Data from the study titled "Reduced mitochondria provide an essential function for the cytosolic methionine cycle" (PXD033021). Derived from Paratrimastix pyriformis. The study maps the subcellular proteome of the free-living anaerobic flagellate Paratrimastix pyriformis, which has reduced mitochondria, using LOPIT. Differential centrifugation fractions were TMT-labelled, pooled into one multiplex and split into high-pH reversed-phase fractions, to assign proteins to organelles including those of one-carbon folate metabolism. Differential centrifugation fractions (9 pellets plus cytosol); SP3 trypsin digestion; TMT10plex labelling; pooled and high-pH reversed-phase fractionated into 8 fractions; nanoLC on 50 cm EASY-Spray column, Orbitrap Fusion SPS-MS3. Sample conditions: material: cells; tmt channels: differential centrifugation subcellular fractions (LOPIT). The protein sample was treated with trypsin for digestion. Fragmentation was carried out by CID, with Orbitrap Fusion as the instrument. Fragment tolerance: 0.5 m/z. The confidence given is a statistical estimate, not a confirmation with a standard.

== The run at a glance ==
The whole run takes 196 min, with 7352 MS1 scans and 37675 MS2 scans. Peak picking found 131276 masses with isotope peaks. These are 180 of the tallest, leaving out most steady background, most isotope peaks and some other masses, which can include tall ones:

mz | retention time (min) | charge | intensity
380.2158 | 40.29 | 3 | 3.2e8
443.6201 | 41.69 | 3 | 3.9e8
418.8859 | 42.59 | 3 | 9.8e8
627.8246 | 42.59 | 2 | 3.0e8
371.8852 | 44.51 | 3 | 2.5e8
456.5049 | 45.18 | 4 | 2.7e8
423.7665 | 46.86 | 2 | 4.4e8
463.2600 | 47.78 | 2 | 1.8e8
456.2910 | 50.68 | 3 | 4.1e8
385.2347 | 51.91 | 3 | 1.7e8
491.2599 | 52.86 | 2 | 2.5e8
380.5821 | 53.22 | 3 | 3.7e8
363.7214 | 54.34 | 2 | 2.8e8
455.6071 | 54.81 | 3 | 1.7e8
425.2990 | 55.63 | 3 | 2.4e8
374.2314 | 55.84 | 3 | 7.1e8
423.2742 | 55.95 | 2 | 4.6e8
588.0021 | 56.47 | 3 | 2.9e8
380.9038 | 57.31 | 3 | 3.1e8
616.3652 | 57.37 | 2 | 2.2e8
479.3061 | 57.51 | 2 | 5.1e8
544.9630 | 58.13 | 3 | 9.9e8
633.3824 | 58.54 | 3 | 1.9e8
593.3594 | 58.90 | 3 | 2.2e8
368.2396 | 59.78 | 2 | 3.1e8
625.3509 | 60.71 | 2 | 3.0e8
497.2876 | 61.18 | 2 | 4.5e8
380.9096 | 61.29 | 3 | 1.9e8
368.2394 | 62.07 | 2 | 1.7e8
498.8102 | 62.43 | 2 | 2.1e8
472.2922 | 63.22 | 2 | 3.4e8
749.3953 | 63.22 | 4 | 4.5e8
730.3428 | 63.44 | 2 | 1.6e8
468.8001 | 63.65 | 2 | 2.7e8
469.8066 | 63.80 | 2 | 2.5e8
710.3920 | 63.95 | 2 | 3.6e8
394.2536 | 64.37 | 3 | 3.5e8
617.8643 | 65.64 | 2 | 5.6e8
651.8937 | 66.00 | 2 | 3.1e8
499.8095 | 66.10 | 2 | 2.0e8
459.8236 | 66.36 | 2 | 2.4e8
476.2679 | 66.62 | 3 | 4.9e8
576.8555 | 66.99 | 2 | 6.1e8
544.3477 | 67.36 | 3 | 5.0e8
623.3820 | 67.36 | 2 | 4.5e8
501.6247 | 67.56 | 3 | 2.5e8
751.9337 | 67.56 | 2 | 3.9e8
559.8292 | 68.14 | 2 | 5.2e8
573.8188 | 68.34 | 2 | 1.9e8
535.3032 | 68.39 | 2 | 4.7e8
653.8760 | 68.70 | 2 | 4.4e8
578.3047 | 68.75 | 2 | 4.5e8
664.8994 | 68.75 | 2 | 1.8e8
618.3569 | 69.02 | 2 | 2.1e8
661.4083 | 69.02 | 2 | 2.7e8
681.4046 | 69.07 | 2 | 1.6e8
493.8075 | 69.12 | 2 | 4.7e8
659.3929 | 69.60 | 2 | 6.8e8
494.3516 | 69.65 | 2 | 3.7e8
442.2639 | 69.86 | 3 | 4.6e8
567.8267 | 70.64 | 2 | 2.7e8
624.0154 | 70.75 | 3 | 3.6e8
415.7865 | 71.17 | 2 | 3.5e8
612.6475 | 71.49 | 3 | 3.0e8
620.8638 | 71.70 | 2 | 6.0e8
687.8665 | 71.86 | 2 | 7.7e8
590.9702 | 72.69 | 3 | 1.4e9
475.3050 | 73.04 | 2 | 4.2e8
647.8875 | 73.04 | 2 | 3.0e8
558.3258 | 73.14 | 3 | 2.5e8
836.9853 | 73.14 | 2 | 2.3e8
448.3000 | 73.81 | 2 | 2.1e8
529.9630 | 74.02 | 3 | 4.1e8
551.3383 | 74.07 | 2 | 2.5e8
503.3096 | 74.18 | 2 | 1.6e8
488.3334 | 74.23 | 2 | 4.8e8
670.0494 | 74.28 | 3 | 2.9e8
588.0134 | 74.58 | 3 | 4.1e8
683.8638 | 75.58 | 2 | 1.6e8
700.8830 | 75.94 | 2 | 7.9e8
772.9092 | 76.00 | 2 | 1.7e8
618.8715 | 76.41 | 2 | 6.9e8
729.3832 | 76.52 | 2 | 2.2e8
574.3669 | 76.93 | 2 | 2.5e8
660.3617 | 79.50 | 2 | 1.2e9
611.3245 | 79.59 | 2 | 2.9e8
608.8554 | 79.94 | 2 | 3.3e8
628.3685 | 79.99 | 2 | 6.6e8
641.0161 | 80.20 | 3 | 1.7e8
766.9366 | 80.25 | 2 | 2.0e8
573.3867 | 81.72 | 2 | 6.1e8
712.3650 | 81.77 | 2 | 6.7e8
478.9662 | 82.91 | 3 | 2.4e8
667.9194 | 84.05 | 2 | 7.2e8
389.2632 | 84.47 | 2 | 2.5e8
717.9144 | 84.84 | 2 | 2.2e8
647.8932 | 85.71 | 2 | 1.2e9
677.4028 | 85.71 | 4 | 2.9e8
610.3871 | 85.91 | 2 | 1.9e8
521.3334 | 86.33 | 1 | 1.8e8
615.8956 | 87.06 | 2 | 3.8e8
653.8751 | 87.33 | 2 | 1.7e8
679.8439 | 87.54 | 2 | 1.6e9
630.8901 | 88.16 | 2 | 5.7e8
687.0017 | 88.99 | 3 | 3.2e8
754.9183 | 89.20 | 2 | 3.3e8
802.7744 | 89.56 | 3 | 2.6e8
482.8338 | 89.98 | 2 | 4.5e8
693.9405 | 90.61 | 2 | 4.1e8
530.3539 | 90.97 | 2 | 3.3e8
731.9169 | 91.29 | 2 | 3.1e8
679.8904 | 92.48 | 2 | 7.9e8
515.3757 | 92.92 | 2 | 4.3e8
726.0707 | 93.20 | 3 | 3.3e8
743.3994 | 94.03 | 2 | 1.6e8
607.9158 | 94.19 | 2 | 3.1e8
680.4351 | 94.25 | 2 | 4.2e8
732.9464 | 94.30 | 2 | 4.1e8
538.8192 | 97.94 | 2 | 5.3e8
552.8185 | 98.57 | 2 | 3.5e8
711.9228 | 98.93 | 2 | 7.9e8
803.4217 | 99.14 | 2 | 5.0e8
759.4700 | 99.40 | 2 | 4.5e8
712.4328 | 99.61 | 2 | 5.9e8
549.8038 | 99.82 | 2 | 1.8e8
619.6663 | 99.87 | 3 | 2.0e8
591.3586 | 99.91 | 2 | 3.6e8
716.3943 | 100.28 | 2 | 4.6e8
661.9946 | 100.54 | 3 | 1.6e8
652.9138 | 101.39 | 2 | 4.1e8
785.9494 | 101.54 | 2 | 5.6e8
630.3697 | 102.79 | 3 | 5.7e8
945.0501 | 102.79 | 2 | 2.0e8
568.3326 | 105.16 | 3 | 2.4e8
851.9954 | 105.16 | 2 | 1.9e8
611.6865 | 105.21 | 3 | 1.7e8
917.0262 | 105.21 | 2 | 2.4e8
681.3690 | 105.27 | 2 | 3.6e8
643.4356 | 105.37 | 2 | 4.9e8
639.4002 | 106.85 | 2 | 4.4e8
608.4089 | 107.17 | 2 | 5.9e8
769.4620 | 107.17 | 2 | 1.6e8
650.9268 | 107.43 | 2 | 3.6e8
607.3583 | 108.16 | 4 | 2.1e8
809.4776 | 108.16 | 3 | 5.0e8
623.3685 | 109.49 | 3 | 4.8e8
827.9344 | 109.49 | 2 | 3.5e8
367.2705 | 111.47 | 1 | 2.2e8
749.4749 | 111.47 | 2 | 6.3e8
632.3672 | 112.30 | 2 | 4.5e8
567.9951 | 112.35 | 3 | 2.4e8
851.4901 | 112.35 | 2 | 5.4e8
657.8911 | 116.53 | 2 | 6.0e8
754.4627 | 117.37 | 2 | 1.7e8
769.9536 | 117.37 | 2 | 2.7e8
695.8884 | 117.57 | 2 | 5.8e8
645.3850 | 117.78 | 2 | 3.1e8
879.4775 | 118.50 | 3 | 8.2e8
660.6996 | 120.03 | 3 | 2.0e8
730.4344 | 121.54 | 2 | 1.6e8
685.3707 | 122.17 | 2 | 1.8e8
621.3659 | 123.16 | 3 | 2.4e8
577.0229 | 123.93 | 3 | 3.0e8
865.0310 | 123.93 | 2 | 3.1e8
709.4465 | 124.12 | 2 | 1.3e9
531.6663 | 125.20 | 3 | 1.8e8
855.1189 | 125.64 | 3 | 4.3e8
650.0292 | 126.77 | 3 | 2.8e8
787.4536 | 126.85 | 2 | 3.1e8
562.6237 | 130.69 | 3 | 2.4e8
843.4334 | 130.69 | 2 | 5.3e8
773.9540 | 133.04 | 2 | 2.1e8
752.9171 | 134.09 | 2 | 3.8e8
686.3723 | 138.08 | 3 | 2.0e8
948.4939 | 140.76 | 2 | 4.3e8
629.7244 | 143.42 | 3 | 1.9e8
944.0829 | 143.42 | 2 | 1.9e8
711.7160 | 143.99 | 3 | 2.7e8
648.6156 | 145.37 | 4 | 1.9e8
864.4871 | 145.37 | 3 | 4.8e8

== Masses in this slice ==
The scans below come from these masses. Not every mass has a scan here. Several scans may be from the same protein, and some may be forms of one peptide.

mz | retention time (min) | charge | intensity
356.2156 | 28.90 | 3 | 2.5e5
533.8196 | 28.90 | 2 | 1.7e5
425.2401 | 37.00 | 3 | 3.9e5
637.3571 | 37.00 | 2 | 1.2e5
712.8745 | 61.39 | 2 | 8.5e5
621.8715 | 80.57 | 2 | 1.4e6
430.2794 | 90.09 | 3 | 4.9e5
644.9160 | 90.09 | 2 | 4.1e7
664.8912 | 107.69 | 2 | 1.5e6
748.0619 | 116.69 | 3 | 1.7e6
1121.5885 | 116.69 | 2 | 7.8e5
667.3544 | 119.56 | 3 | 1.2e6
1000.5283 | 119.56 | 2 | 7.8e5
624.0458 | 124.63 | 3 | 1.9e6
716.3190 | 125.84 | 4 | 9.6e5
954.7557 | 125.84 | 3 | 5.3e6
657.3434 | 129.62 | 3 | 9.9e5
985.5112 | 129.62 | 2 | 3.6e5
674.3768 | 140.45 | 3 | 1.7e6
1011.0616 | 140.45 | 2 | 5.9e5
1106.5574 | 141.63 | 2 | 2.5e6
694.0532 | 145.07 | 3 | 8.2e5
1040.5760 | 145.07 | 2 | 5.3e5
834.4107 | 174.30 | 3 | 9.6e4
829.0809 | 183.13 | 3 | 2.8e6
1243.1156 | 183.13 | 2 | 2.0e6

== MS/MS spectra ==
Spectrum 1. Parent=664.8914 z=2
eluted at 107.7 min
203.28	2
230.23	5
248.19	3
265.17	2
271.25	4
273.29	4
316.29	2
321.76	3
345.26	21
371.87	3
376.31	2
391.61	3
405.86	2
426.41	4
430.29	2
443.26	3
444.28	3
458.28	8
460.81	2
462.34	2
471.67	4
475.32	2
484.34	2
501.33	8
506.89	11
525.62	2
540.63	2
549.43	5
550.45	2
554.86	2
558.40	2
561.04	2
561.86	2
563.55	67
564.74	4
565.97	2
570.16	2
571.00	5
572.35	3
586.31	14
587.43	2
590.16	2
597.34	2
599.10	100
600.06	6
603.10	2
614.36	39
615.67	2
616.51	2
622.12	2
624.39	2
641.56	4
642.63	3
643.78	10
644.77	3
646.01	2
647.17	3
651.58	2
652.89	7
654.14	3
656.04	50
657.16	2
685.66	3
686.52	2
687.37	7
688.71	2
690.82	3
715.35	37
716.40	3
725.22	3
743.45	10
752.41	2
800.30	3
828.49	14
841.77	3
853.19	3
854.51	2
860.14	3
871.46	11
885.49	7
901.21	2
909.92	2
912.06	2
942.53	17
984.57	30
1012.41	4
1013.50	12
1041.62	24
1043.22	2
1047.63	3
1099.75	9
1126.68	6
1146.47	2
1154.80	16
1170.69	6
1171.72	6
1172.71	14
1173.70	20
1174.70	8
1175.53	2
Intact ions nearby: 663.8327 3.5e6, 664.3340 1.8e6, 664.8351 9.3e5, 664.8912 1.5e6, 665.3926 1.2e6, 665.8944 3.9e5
Labelled peaks: 271.25 y2-NH3, 345.26 b1, 430.29 a2, 444.28 y4, 458.28 b2, 501.33 y5, 558.40 a3, 586.31 b3, 587.43 b3 13C, 614.36 y6, 656.04 p-H2O++, 687.37 a4, 715.35 b4, 716.40 b4 13C, 743.45 y7, 828.49 b5, 854.51 y8-NH3, 871.46 y8, 885.49 b6, 942.53 b7, 984.57 y9, 1013.50 a8, 1041.62 b8, 1126.68 a9, 1154.80 b9
Putative peptide: [+229.1629]-DLQELGGVLR [high, 99%]
Source protein: Uncharacterized protein (PAPYR_4755, A0ABQ8UPG9)

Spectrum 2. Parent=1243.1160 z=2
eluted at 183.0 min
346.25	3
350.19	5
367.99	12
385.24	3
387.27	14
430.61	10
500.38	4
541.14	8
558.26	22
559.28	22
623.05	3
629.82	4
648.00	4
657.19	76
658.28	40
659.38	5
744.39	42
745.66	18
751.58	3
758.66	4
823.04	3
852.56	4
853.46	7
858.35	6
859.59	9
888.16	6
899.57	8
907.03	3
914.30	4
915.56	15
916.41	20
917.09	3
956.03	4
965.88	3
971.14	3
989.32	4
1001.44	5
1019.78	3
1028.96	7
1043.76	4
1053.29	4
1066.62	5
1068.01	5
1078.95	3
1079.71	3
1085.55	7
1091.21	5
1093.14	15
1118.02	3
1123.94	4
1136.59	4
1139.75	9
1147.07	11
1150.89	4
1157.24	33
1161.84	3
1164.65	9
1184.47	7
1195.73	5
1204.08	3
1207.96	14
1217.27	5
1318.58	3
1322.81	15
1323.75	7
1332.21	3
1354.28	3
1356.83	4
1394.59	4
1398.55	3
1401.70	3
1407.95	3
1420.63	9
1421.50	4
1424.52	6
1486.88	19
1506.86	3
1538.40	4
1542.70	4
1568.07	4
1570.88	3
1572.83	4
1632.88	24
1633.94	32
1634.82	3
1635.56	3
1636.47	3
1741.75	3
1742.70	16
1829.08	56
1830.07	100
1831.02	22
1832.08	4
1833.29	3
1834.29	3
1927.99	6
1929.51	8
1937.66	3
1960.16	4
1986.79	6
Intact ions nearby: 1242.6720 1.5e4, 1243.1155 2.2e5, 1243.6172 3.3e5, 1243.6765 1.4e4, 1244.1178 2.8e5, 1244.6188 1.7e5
Labelled peaks: 387.27 y3, 500.38 y4, 541.14 b4-NH3, 558.26 b4, 657.19 b5, 658.28 b5 13C, 744.39 y6, 853.46 b7, 915.56 y8, 1207.96 y10, 1322.81 y11, 1323.75 y11 13C, 1542.70 a12, 1570.88 b12, 1632.88 y13, 1741.75 b14, 1829.08 y15, 1927.99 y16
Putative peptide: [+42.0106]-MQQQVPVFYDEYGNPFIVLR [high, 99%]
Source protein: T-complex protein 1 subunit epsilon (PAPYR_797, A0ABQ8UUH6)

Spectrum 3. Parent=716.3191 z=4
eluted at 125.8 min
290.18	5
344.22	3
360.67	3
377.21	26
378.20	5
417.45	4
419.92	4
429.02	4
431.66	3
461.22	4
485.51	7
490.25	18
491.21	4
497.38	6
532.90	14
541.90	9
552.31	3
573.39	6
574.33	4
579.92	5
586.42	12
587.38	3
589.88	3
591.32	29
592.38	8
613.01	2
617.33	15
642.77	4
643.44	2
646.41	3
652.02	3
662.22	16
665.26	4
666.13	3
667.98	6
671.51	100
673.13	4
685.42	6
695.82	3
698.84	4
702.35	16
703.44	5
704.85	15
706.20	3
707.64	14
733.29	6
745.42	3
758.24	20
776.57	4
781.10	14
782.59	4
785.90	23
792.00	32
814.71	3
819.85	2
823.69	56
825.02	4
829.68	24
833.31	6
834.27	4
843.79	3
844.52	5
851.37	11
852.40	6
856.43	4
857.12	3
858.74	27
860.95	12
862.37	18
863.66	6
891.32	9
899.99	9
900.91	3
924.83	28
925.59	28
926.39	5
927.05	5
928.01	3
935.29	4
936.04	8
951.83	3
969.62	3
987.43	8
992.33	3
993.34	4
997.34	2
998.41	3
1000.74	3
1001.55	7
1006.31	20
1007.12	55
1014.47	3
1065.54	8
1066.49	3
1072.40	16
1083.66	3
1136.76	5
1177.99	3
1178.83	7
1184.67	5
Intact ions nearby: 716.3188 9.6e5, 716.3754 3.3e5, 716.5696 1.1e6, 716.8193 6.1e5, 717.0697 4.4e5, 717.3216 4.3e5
Labelled peaks: 290.18 y2, 377.21 y3, 378.20 y3 13C, 490.25 y4, 491.21 y4 13C, 532.90 b8++, 586.42 b4, 587.38 b4 13C, 591.32 y5, 592.38 y5 13C, 702.35 y6-H2O, 703.44 y6-H2O 13C, 781.10 b12++, 819.85 y13++, 851.37 y7, 852.40 y7 13C, 860.95 b13++, 862.37 b6, 899.99 y14++, 924.83 b14++, 1006.31 b15++, 1014.47 y8, 1065.54 y17++, 1072.40 b16++
Putative peptide: [+229.1629]-IADGFEMAC[+57.0215]QHAC[+57.0215]QYMETISDR [high, 99%]
Source protein: T-complex protein 1 subunit epsilon (PAPYR_797, A0ABQ8UUH6)

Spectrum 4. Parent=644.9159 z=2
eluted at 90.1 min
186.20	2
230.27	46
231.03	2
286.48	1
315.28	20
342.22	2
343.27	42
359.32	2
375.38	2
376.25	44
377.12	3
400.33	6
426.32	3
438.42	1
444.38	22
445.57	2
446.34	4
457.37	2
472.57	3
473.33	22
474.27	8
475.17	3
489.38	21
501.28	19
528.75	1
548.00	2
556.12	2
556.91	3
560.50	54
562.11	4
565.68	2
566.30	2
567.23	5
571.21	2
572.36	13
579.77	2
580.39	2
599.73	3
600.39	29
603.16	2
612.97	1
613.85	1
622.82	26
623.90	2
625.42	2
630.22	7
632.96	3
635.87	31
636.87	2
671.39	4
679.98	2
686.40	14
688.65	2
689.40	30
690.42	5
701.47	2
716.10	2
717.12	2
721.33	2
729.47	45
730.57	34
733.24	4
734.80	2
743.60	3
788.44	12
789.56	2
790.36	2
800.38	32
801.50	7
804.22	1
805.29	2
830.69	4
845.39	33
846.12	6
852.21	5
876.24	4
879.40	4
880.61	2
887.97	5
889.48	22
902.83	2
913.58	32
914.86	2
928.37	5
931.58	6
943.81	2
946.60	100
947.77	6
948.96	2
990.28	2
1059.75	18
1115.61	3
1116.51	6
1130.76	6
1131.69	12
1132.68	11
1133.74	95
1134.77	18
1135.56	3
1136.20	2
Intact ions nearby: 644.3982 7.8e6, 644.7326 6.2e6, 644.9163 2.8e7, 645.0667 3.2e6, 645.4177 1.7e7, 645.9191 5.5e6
Labelled peaks: 315.28 a1, 343.27 b1, 376.25 y1, 377.12 y1 13C, 426.32 b2-H2O, 444.38 b2, 445.57 b2 13C, 473.33 a3, 489.38 y2, 501.28 b3, 560.50 y3, 572.36 a4, 600.39 b4, 635.87 p-H2O++, 671.39 y4-H2O, 689.40 y4, 690.42 y4 13C, 701.47 a5, 729.47 b5, 788.44 y5, 789.56 y5 13C, 800.38 b6, 801.50 b6 13C, 845.39 y6, 913.58 b7, 946.60 y7, 947.77 y7 13C
Putative peptide: [+229.1629]-ITGVEAIK[+229.1629] [high, 99%]
Source protein: T-complex protein 1 subunit epsilon (PAPYR_797, A0ABQ8UUH6)

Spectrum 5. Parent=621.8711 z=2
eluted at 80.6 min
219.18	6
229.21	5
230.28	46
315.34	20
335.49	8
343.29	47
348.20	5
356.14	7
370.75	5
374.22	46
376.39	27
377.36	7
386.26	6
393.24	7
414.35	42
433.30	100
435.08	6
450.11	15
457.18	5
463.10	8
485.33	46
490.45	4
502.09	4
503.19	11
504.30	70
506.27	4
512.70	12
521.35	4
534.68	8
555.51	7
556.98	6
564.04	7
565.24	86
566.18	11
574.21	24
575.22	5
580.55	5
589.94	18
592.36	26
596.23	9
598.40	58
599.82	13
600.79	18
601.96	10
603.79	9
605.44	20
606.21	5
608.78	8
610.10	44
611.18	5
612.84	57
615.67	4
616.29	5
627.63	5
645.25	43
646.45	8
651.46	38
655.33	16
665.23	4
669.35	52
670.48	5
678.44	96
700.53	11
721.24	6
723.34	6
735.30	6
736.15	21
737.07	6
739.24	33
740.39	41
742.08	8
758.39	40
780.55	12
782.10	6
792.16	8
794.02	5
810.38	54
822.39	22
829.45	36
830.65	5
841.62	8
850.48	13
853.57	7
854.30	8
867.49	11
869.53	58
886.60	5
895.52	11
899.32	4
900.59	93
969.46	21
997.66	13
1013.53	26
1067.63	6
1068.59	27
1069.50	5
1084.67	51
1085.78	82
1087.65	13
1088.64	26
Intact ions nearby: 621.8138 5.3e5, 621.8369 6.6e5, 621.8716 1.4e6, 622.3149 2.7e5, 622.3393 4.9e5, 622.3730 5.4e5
Labelled peaks: 229.21 y2-NH3, 315.34 a1, 343.29 b1, 356.14 y3-H2O, 374.22 y3, 386.26 a2, 414.35 b2, 485.33 b3, 503.19 y4, 574.21 y5, 575.22 y5 13C, 598.40 b4, 612.84 p-H2O++, 645.25 y6, 646.45 y6 13C, 651.46 b5-H2O, 669.35 b5, 670.48 b5 13C, 740.39 b6, 758.39 y7, 829.45 y8, 830.65 y8 13C, 869.53 b7, 900.59 y9, 997.66 b8, 1068.59 b9, 1069.50 b9 13C
Putative peptide: [+229.1629]-LAALAAEQAR [high, 99%]
Source protein: Calpain-type cysteine protease ADL1 (PAPYR_1126, A0ABQ8V085)

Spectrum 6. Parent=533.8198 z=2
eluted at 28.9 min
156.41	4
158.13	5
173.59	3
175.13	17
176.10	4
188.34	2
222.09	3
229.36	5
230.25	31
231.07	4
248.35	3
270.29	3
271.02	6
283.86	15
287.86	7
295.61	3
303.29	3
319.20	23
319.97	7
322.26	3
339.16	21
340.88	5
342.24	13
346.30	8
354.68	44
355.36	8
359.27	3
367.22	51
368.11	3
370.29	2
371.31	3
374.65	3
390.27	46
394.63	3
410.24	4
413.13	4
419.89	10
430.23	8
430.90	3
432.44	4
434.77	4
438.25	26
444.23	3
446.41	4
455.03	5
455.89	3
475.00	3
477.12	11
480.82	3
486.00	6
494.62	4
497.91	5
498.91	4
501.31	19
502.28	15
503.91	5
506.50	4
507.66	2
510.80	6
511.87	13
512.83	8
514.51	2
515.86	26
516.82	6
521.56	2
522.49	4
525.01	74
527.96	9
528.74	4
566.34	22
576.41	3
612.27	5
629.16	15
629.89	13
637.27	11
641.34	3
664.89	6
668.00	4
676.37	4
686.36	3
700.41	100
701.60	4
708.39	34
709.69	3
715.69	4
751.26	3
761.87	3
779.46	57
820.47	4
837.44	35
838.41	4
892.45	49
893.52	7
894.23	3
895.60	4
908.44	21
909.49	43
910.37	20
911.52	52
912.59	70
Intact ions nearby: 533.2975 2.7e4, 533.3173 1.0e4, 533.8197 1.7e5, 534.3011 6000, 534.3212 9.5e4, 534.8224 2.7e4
Labelled peaks: 158.13 y1-NH3, 175.13 y1, 319.20 b4++, 339.16 a1, 342.24 y3-NH3, 354.68 b5++, 359.27 y3, 367.22 b1, 368.11 b1 13C, 390.27 b6++, 410.24 a2, 430.23 y4, 438.25 b2, 501.31 y5, 525.01 p-H2O++, 566.34 b3, 637.27 b4, 700.41 y7, 701.60 y7 13C, 708.39 b5, 779.46 b6, 892.45 b7, 893.52 b7 13C
Putative peptide: [+229.1629]-HAQAAALR [high, 99%]
Source protein: EF hand protein (PAPYR_4565, A0ABQ8UJW3)

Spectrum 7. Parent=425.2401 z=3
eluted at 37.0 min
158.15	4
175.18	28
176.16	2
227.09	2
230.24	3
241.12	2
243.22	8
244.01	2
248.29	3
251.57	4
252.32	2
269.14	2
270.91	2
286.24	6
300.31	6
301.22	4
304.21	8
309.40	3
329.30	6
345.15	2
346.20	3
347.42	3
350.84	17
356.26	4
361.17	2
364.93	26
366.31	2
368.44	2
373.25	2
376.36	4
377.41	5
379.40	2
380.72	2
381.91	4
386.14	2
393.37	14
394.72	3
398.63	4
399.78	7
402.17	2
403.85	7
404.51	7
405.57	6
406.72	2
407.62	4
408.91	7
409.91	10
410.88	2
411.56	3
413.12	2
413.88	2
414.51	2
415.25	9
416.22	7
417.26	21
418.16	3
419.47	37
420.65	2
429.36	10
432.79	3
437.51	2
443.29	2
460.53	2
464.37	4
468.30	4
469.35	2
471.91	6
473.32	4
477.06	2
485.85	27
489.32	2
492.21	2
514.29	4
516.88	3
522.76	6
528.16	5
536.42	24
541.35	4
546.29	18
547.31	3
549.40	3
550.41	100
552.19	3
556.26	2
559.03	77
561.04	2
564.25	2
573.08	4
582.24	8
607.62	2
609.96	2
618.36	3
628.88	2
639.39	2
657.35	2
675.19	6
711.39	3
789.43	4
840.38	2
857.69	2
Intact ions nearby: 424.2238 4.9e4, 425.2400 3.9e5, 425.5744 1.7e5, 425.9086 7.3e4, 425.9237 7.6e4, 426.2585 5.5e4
Labelled peaks: 175.18 y1, 243.22 b2++, 304.21 y2, 329.30 b1, 364.93 b4++, 417.26 y3, 418.16 y3 13C, 419.47 p-H2O+++, 429.36 b5++, 485.85 b6++, 546.29 y4, 547.31 y4 13C, 550.41 b7++, 789.43 y6
Putative peptide: [+229.1629]-VRNEELER [high, 99%]
Source protein: Calpain-type cysteine protease ADL1 (PAPYR_1126, A0ABQ8V085)

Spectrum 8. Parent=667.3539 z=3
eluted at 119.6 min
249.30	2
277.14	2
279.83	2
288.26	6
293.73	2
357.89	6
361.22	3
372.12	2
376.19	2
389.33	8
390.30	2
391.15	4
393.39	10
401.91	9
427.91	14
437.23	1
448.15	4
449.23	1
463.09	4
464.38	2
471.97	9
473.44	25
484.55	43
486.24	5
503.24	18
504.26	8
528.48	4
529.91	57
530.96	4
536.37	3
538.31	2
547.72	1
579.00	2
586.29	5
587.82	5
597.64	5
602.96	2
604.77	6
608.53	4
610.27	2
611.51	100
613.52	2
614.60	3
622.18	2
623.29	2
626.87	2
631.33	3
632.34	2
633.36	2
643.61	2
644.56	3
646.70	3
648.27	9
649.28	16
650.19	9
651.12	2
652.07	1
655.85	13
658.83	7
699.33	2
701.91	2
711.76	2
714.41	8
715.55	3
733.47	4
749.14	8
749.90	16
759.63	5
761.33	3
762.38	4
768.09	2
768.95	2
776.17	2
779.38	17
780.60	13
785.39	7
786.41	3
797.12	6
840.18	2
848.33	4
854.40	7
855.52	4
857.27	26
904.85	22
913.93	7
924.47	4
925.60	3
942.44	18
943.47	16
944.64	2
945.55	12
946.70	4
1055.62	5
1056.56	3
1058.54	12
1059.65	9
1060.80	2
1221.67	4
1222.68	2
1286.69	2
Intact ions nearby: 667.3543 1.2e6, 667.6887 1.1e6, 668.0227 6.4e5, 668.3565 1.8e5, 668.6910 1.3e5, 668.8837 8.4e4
Labelled peaks: 288.26 y2, 389.33 y3, 390.30 y3 13C, 393.39 b5++, 471.97 y7++, 473.44 b2 or b6++, 486.24 y4-NH3, 503.24 y4, 504.26 y4 13C, 528.48 y8++, 529.91 b7++, 586.29 b3, 608.53 y9++, 611.51 b8++, 648.27 y5-H2O, 649.28 y5-NH3, 650.19 y5-NH3 13C, 714.41 b4, 715.55 b4 13C, 749.14 b10++, 762.38 y6-NH3, 779.38 y6, 785.39 b5, 786.41 b5 13C, 857.27 b12++, 942.44 y7, 945.55 b6, 946.70 b6 13C, 1055.62 y8, 1056.56 y8 13C, 1058.54 b7, 1059.65 b7 13C, 1221.67 b8, 1222.68 b8 13C, 1286.69 y10
Putative peptide: [+229.1629]-ENIQAC[+57.0215]LYLYNTIR [high, 99%]
Source protein: T-complex protein 1 subunit epsilon (PAPYR_797, A0ABQ8UUH6)

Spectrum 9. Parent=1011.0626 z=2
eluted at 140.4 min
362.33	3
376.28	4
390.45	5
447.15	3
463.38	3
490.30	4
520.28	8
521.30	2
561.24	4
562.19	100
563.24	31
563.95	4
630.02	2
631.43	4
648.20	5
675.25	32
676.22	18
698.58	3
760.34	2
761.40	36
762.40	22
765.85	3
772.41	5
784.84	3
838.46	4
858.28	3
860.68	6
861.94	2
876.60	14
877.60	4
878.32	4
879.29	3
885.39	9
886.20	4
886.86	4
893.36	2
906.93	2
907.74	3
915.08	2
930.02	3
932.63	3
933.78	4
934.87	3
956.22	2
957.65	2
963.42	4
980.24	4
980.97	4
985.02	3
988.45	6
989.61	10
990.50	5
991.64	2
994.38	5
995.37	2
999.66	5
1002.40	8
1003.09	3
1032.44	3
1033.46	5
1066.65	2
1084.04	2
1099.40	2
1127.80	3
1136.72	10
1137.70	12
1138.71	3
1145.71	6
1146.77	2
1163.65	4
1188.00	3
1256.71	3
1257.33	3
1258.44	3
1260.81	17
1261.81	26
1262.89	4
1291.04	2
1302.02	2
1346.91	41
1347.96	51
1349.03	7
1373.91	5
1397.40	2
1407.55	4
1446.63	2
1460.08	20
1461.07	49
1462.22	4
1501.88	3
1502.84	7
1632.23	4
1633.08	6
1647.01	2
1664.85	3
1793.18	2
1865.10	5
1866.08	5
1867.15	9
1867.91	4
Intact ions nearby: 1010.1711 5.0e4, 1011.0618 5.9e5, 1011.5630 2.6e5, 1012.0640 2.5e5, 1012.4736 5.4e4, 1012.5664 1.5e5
Labelled peaks: 362.33 a1, 376.28 y1, 447.15 b2, 463.38 y2, 520.28 y3, 521.30 y3 13C, 562.19 b3, 563.24 b3 13C, 631.43 y4-NH3, 675.25 b4, 676.22 b4 13C, 761.40 y5, 762.40 y5 13C, 772.41 b5, 876.60 y6, 877.60 y6 13C, 885.39 b6, 886.20 b6 13C, 989.61 y7, 990.50 y7 13C, 1002.40 p-H2O++, 1032.44 b7, 1127.80 b8-H2O, 1136.72 y8, 1145.71 b8, 1146.77 b8 13C, 1260.81 b9, 1346.91 y10, 1373.91 b10, 1460.08 y11, 1501.88 b11
Putative peptide: [+229.1629]-C[+57.0215]GDIPIFLDLQGSK[+229.1629] [high, 99%]
Source protein: Pyruvate kinase (PAPYR_2886, A0ABQ8UQU1)

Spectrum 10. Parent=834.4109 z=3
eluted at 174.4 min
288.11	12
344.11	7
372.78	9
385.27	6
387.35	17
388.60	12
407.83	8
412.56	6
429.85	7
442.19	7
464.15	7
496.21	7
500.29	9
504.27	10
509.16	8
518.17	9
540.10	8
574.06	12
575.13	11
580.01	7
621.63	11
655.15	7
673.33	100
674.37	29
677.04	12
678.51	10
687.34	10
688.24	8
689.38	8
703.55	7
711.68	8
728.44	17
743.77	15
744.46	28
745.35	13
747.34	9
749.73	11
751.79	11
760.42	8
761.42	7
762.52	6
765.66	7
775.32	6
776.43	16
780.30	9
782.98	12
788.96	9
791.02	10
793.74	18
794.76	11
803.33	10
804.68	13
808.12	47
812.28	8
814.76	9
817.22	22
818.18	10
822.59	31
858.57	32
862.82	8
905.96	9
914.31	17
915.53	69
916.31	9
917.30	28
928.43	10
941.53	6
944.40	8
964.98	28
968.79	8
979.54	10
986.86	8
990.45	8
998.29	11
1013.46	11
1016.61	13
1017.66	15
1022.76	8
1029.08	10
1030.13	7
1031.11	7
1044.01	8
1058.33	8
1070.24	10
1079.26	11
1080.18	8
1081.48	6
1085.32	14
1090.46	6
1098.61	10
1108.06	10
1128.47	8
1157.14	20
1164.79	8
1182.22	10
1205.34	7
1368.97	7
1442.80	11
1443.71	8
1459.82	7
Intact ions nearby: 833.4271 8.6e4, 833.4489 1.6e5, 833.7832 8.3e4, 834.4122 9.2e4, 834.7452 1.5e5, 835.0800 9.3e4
Against scan 2, this peptide measures about 15.99 Da heavier. The peaks in common include that scan's y3, y4, y6 and y8. Shifted by that mass: scan 2's b4 to 574.06, b5 to 673.33.
Labelled peaks: 288.11 y2, 372.78 y6++, 387.35 y3, 429.85 y7++, 500.29 y4, 540.10 y9++, 574.06 b4, 673.33 b5, 674.37 b5 13C, 703.55 b11-H2O++, 743.77 y12++, 744.46 y6, 745.35 y6 13C, 793.74 b12++, 808.12 y13-H2O++, 817.22 y13++, 822.59 b13++, 858.57 y7, 915.53 y8, 964.98 y16++, 1016.61 b8, 1098.61 b18-H2O++
Putative peptide: [+42.0106]-M[+15.9949]QQQVPVFYDEYGNPFIVLR [high, 99%]
Source protein: T-complex protein 1 subunit epsilon (PAPYR_797, A0ABQ8UUH6)

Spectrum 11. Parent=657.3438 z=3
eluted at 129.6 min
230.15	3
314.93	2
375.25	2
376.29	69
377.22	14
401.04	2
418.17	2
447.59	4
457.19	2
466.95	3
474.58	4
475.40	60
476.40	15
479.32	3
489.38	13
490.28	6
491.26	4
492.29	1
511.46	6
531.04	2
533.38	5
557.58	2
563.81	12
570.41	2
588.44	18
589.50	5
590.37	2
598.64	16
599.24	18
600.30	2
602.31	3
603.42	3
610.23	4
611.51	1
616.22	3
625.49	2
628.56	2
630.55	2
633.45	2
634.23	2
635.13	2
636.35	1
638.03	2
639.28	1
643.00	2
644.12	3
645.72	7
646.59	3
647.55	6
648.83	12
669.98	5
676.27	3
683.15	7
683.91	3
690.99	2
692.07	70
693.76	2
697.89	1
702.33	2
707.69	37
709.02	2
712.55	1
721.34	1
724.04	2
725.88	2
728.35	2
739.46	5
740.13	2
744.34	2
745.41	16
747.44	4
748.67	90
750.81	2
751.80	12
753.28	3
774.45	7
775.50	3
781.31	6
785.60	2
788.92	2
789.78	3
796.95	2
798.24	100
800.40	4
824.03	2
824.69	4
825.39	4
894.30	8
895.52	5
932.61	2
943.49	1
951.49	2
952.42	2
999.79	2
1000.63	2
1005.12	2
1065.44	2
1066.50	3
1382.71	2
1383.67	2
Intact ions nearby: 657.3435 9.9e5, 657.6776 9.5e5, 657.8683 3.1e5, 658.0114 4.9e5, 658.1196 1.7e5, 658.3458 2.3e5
Labelled peaks: 376.29 y1, 377.22 y1 13C, 475.40 y2, 533.38 b7++, 588.44 y3, 589.50 y3 13C, 599.24 b8++, 692.07 b10++, 748.67 b11++, 774.45 y5, 775.50 y5 13C, 781.31 b4, 798.24 b12++, 894.30 b5, 951.49 b6, 1065.44 b7, 1382.71 b10, 1383.67 b10 13C
Putative peptide: [+229.1629]-DFC[+57.0215]ELGNMDALVK[+229.1629] [high, 99%]
Source protein: Protein kinase domain-containing protein (PAPYR_4638, A0ABQ8UJF3)

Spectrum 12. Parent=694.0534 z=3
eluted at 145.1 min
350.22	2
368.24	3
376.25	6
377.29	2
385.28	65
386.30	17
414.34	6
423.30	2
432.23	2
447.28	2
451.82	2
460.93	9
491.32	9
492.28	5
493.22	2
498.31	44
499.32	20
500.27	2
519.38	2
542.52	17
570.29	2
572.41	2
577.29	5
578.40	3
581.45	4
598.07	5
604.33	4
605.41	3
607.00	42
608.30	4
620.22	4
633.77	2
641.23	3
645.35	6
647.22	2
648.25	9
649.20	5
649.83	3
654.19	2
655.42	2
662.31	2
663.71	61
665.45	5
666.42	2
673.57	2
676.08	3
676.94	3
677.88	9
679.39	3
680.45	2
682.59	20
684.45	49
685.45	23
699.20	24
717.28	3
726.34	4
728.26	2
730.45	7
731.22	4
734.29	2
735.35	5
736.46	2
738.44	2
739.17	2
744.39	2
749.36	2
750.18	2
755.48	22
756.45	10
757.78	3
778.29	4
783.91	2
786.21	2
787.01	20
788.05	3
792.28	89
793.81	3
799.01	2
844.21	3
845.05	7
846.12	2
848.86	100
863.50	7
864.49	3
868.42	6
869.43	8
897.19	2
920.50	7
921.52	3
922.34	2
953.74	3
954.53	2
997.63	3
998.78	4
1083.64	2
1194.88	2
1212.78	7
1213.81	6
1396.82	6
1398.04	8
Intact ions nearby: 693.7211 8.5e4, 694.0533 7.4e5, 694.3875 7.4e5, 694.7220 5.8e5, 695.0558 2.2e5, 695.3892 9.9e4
Labelled peaks: 385.28 y3, 414.34 b2, 460.93 b7++, 498.31 y4, 542.52 b8++, 577.29 b3, 578.40 b3 13C, 607.00 b9++, 663.71 b10++, 684.45 y5, 685.45 y5 13C, 699.20 b11++, 735.35 b5, 736.46 b5 13C, 755.48 y6, 756.45 y6 13C, 792.28 b12++, 848.86 b13++, 863.50 b6, 864.49 b6 13C, 920.50 b7, 921.52 b7 13C, 997.63 y8, 1083.64 b8, 1212.78 b9, 1213.81 b9 13C, 1396.82 b11
Putative peptide: [+229.1629]-AIYASQGYEIAWLPIR [high, 99%]
Source protein: Uncharacterized protein (PAPYR_4412, A0ABQ8UPM6)

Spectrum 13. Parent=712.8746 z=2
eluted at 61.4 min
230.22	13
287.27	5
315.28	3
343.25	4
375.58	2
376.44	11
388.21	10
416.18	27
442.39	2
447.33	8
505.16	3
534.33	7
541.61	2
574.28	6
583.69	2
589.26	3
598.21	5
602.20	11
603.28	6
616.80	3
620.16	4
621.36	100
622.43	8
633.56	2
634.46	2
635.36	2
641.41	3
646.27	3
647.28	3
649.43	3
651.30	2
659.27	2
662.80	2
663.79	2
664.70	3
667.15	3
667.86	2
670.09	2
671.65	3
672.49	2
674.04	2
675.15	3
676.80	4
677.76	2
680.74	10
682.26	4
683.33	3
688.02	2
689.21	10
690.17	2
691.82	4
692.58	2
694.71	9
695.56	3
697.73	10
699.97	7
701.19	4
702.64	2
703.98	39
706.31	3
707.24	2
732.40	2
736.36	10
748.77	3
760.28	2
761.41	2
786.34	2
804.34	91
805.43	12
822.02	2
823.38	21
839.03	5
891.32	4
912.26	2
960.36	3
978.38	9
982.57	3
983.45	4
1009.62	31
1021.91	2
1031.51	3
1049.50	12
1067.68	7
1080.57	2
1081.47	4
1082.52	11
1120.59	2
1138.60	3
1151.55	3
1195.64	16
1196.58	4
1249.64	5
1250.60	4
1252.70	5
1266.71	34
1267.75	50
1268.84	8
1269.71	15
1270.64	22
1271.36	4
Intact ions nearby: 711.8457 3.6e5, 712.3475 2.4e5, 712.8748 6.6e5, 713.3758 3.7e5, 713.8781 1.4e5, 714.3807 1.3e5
Labelled peaks: 287.27 b1, 388.21 a2, 416.18 b2, 447.33 y2, 534.33 y3, 574.28 a3, 602.20 b3, 621.36 y4, 622.43 y4 13C, 689.21 b4, 690.17 b4 13C, 703.98 p-H2O++, 736.36 y5, 786.34 b5-H2O, 804.34 b5, 823.38 y6, 891.32 b6, 960.36 b7-H2O, 978.38 b7, 1009.62 y7, 1031.51 b8-H2O, 1049.50 b8, 1120.59 y8-H2O, 1138.60 y8
Putative peptide: [+229.1629]-GEWSDSSAK[+229.1629] [high, 99%]
Source protein: Calpain-type cysteine protease ADL1 (PAPYR_1126, A0ABQ8V085)

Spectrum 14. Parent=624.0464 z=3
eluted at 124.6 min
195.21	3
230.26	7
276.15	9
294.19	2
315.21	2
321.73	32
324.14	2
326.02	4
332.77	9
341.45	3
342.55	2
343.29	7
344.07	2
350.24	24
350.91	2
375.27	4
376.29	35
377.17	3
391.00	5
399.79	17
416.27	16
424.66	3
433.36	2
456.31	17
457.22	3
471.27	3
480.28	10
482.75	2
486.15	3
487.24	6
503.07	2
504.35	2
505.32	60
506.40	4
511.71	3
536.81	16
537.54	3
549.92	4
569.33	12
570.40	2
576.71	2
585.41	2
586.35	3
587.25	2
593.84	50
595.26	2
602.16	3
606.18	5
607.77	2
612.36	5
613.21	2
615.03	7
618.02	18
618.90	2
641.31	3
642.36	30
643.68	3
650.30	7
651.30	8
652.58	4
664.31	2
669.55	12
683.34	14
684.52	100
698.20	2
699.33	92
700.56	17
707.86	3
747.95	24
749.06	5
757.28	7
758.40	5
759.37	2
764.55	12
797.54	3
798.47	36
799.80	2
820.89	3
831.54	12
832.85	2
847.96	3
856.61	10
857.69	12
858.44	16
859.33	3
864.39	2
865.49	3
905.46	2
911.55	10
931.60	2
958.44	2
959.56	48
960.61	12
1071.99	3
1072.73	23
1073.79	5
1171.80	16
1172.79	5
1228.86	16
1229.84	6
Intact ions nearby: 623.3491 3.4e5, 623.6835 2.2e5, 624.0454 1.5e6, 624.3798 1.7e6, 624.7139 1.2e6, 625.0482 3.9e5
Labelled peaks: 321.73 y3++, 343.29 b1, 350.24 y4++, 376.29 y1, 377.17 y1 13C, 399.79 y5++, 416.27 b5++, 456.31 b2 or y6++, 480.28 b6++, 505.32 y2, 506.40 y2 13C, 536.81 b7++, 569.33 b3, 570.40 b3 13C, 586.35 b8++, 593.84 y8++, 615.03 b9++, 618.02 p-H2O+++, 642.36 y3, 683.34 b10++, 684.52 b4, 699.33 y4, 707.86 y10++, 747.95 b11++, 764.55 y11++, 798.47 y5, 831.54 b5, 911.55 y6, 959.56 b6, 960.61 b6 13C, 1072.73 b7, 1073.79 b7 13C, 1171.80 b8, 1172.79 b8 13C, 1228.86 b9, 1229.84 b9 13C
Putative peptide: [+229.1629]-ILLDFQLVGHEK[+229.1629] [high, 99%]
Source protein: EF hand protein (PAPYR_4565, A0ABQ8UJW3)

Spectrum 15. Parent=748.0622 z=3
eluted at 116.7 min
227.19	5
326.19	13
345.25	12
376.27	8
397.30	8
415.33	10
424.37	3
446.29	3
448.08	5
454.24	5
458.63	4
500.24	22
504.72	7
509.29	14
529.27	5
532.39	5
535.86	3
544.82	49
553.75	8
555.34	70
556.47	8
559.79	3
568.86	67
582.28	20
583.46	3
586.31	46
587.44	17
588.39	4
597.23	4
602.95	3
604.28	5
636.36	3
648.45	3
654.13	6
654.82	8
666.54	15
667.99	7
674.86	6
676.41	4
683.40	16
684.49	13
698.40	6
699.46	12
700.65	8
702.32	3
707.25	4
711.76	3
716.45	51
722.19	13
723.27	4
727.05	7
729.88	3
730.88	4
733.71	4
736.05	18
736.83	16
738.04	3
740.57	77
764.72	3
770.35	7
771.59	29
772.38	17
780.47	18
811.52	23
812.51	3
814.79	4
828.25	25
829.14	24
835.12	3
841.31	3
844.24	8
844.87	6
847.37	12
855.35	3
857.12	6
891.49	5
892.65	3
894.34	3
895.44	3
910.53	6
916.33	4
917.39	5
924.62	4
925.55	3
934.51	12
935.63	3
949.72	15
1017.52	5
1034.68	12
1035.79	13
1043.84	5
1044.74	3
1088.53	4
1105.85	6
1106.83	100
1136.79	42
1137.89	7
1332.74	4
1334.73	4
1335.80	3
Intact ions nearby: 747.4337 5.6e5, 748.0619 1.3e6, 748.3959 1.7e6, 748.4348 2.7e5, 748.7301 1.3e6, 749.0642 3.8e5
Labelled peaks: 345.25 y3, 555.34 y5, 556.47 y5 13C, 568.86 y11++, 666.54 y6-NH3 or b4-H2O, 683.40 y6, 716.45 b11++, 740.57 y7, 811.52 y8, 812.51 y8 13C, 847.37 b5, 910.53 y9, 934.51 b6, 935.63 b6 13C, 949.72 b16++, 1017.52 b7-H2O, 1034.68 b18++, 1035.79 b7, 1106.83 b8, 1136.79 y11, 1137.89 y11 13C, 1332.74 b10
Putative peptide: [+229.1629]-GFYSYSTAPEVAGQPIGLR [high, 99%]
Source protein: Uncharacterized protein (PAPYR_1509, A0ABQ8UYK7)

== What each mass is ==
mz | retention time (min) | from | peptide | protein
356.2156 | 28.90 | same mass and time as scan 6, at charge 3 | [+229.1629]-HAQAAALR | EF hand protein (A0ABQ8UJW3)
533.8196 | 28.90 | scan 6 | [+229.1629]-HAQAAALR | EF hand protein (A0ABQ8UJW3)
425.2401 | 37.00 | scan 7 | [+229.1629]-VRNEELER | Calpain-type cysteine protease ADL1 (A0ABQ8V085)
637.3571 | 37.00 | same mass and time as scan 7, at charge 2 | [+229.1629]-VRNEELER | Calpain-type cysteine protease ADL1 (A0ABQ8V085)
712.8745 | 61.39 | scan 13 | [+229.1629]-GEWSDSSAK[+229.1629] | Calpain-type cysteine protease ADL1 (A0ABQ8V085)
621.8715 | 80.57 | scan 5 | [+229.1629]-LAALAAEQAR | Calpain-type cysteine protease ADL1 (A0ABQ8V085)
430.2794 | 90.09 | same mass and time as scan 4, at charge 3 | [+229.1629]-ITGVEAIK[+229.1629] | T-complex protein 1 subunit epsilon (A0ABQ8UUH6)
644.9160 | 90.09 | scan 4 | [+229.1629]-ITGVEAIK[+229.1629] | T-complex protein 1 subunit epsilon (A0ABQ8UUH6)
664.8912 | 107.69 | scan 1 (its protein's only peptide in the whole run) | [+229.1629]-DLQELGGVLR | Uncharacterized protein (A0ABQ8UPG9) (rests on one peptide)
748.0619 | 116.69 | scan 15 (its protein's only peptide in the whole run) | [+229.1629]-GFYSYSTAPEVAGQPIGLR | Uncharacterized protein (A0ABQ8UYK7) (rests on one peptide)
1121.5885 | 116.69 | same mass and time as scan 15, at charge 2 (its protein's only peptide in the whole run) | [+229.1629]-GFYSYSTAPEVAGQPIGLR | Uncharacterized protein (A0ABQ8UYK7) (rests on one peptide)
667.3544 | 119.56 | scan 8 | [+229.1629]-ENIQAC[+57.0215]LYLYNTIR | T-complex protein 1 subunit epsilon (A0ABQ8UUH6)
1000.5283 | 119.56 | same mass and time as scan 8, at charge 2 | [+229.1629]-ENIQAC[+57.0215]LYLYNTIR | T-complex protein 1 subunit epsilon (A0ABQ8UUH6)
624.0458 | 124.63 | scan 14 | [+229.1629]-ILLDFQLVGHEK[+229.1629] | EF hand protein (A0ABQ8UJW3)
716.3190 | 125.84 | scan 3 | [+229.1629]-IADGFEMAC[+57.0215]QHAC[+57.0215]QYMETISDR | T-complex protein 1 subunit epsilon (A0ABQ8UUH6)
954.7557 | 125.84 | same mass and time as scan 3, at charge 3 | [+229.1629]-IADGFEMAC[+57.0215]QHAC[+57.0215]QYMETISDR | T-complex protein 1 subunit epsilon (A0ABQ8UUH6)
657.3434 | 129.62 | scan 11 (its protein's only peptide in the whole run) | [+229.1629]-DFC[+57.0215]ELGNMDALVK[+229.1629] | Protein kinase domain-containing protein (A0ABQ8UJF3) (rests on one peptide)
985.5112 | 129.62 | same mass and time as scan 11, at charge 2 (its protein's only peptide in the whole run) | [+229.1629]-DFC[+57.0215]ELGNMDALVK[+229.1629] | Protein kinase domain-containing protein (A0ABQ8UJF3) (rests on one peptide)
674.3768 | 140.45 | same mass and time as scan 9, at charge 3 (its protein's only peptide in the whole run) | [+229.1629]-C[+57.0215]GDIPIFLDLQGSK[+229.1629] | Pyruvate kinase (A0ABQ8UQU1) (rests on one peptide)
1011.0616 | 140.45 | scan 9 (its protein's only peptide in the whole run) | [+229.1629]-C[+57.0215]GDIPIFLDLQGSK[+229.1629] | Pyruvate kinase (A0ABQ8UQU1) (rests on one peptide)
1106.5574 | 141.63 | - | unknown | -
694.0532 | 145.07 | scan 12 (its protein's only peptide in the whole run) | [+229.1629]-AIYASQGYEIAWLPIR | Uncharacterized protein (A0ABQ8UPM6) (rests on one peptide)
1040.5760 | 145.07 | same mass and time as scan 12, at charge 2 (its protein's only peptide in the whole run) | [+229.1629]-AIYASQGYEIAWLPIR | Uncharacterized protein (A0ABQ8UPM6) (rests on one peptide)
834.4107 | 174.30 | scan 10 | [+42.0106]-M[+15.9949]QQQVPVFYDEYGNPFIVLR | T-complex protein 1 subunit epsilon (A0ABQ8UUH6)
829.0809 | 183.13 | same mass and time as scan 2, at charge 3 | [+42.0106]-MQQQVPVFYDEYGNPFIVLR | T-complex protein 1 subunit epsilon (A0ABQ8UUH6)
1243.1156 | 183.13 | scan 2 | [+42.0106]-MQQQVPVFYDEYGNPFIVLR | T-complex protein 1 subunit epsilon (A0ABQ8UUH6)

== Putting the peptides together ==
- Scans 2, 3, 4, 8 and 10: 4 peptides of T-complex protein 1 subunit epsilon (PAPYR_797, A0ABQ8UUH6). These scans cover residues 1-20, 28-49 and 133-154 of its 543 residues.
- Scans 5, 7 and 13: 3 peptides of Calpain-type cysteine protease ADL1 (PAPYR_1126, A0ABQ8V085). These scans cover residues 1019-1026, 1569-1578 and 1934-1942 of its 2123 residues.
- Scans 6 and 14: 2 peptides of EF hand protein (PAPYR_4565, A0ABQ8UJW3). These scans cover residues 389-396 and 451-462 of its 627 residues.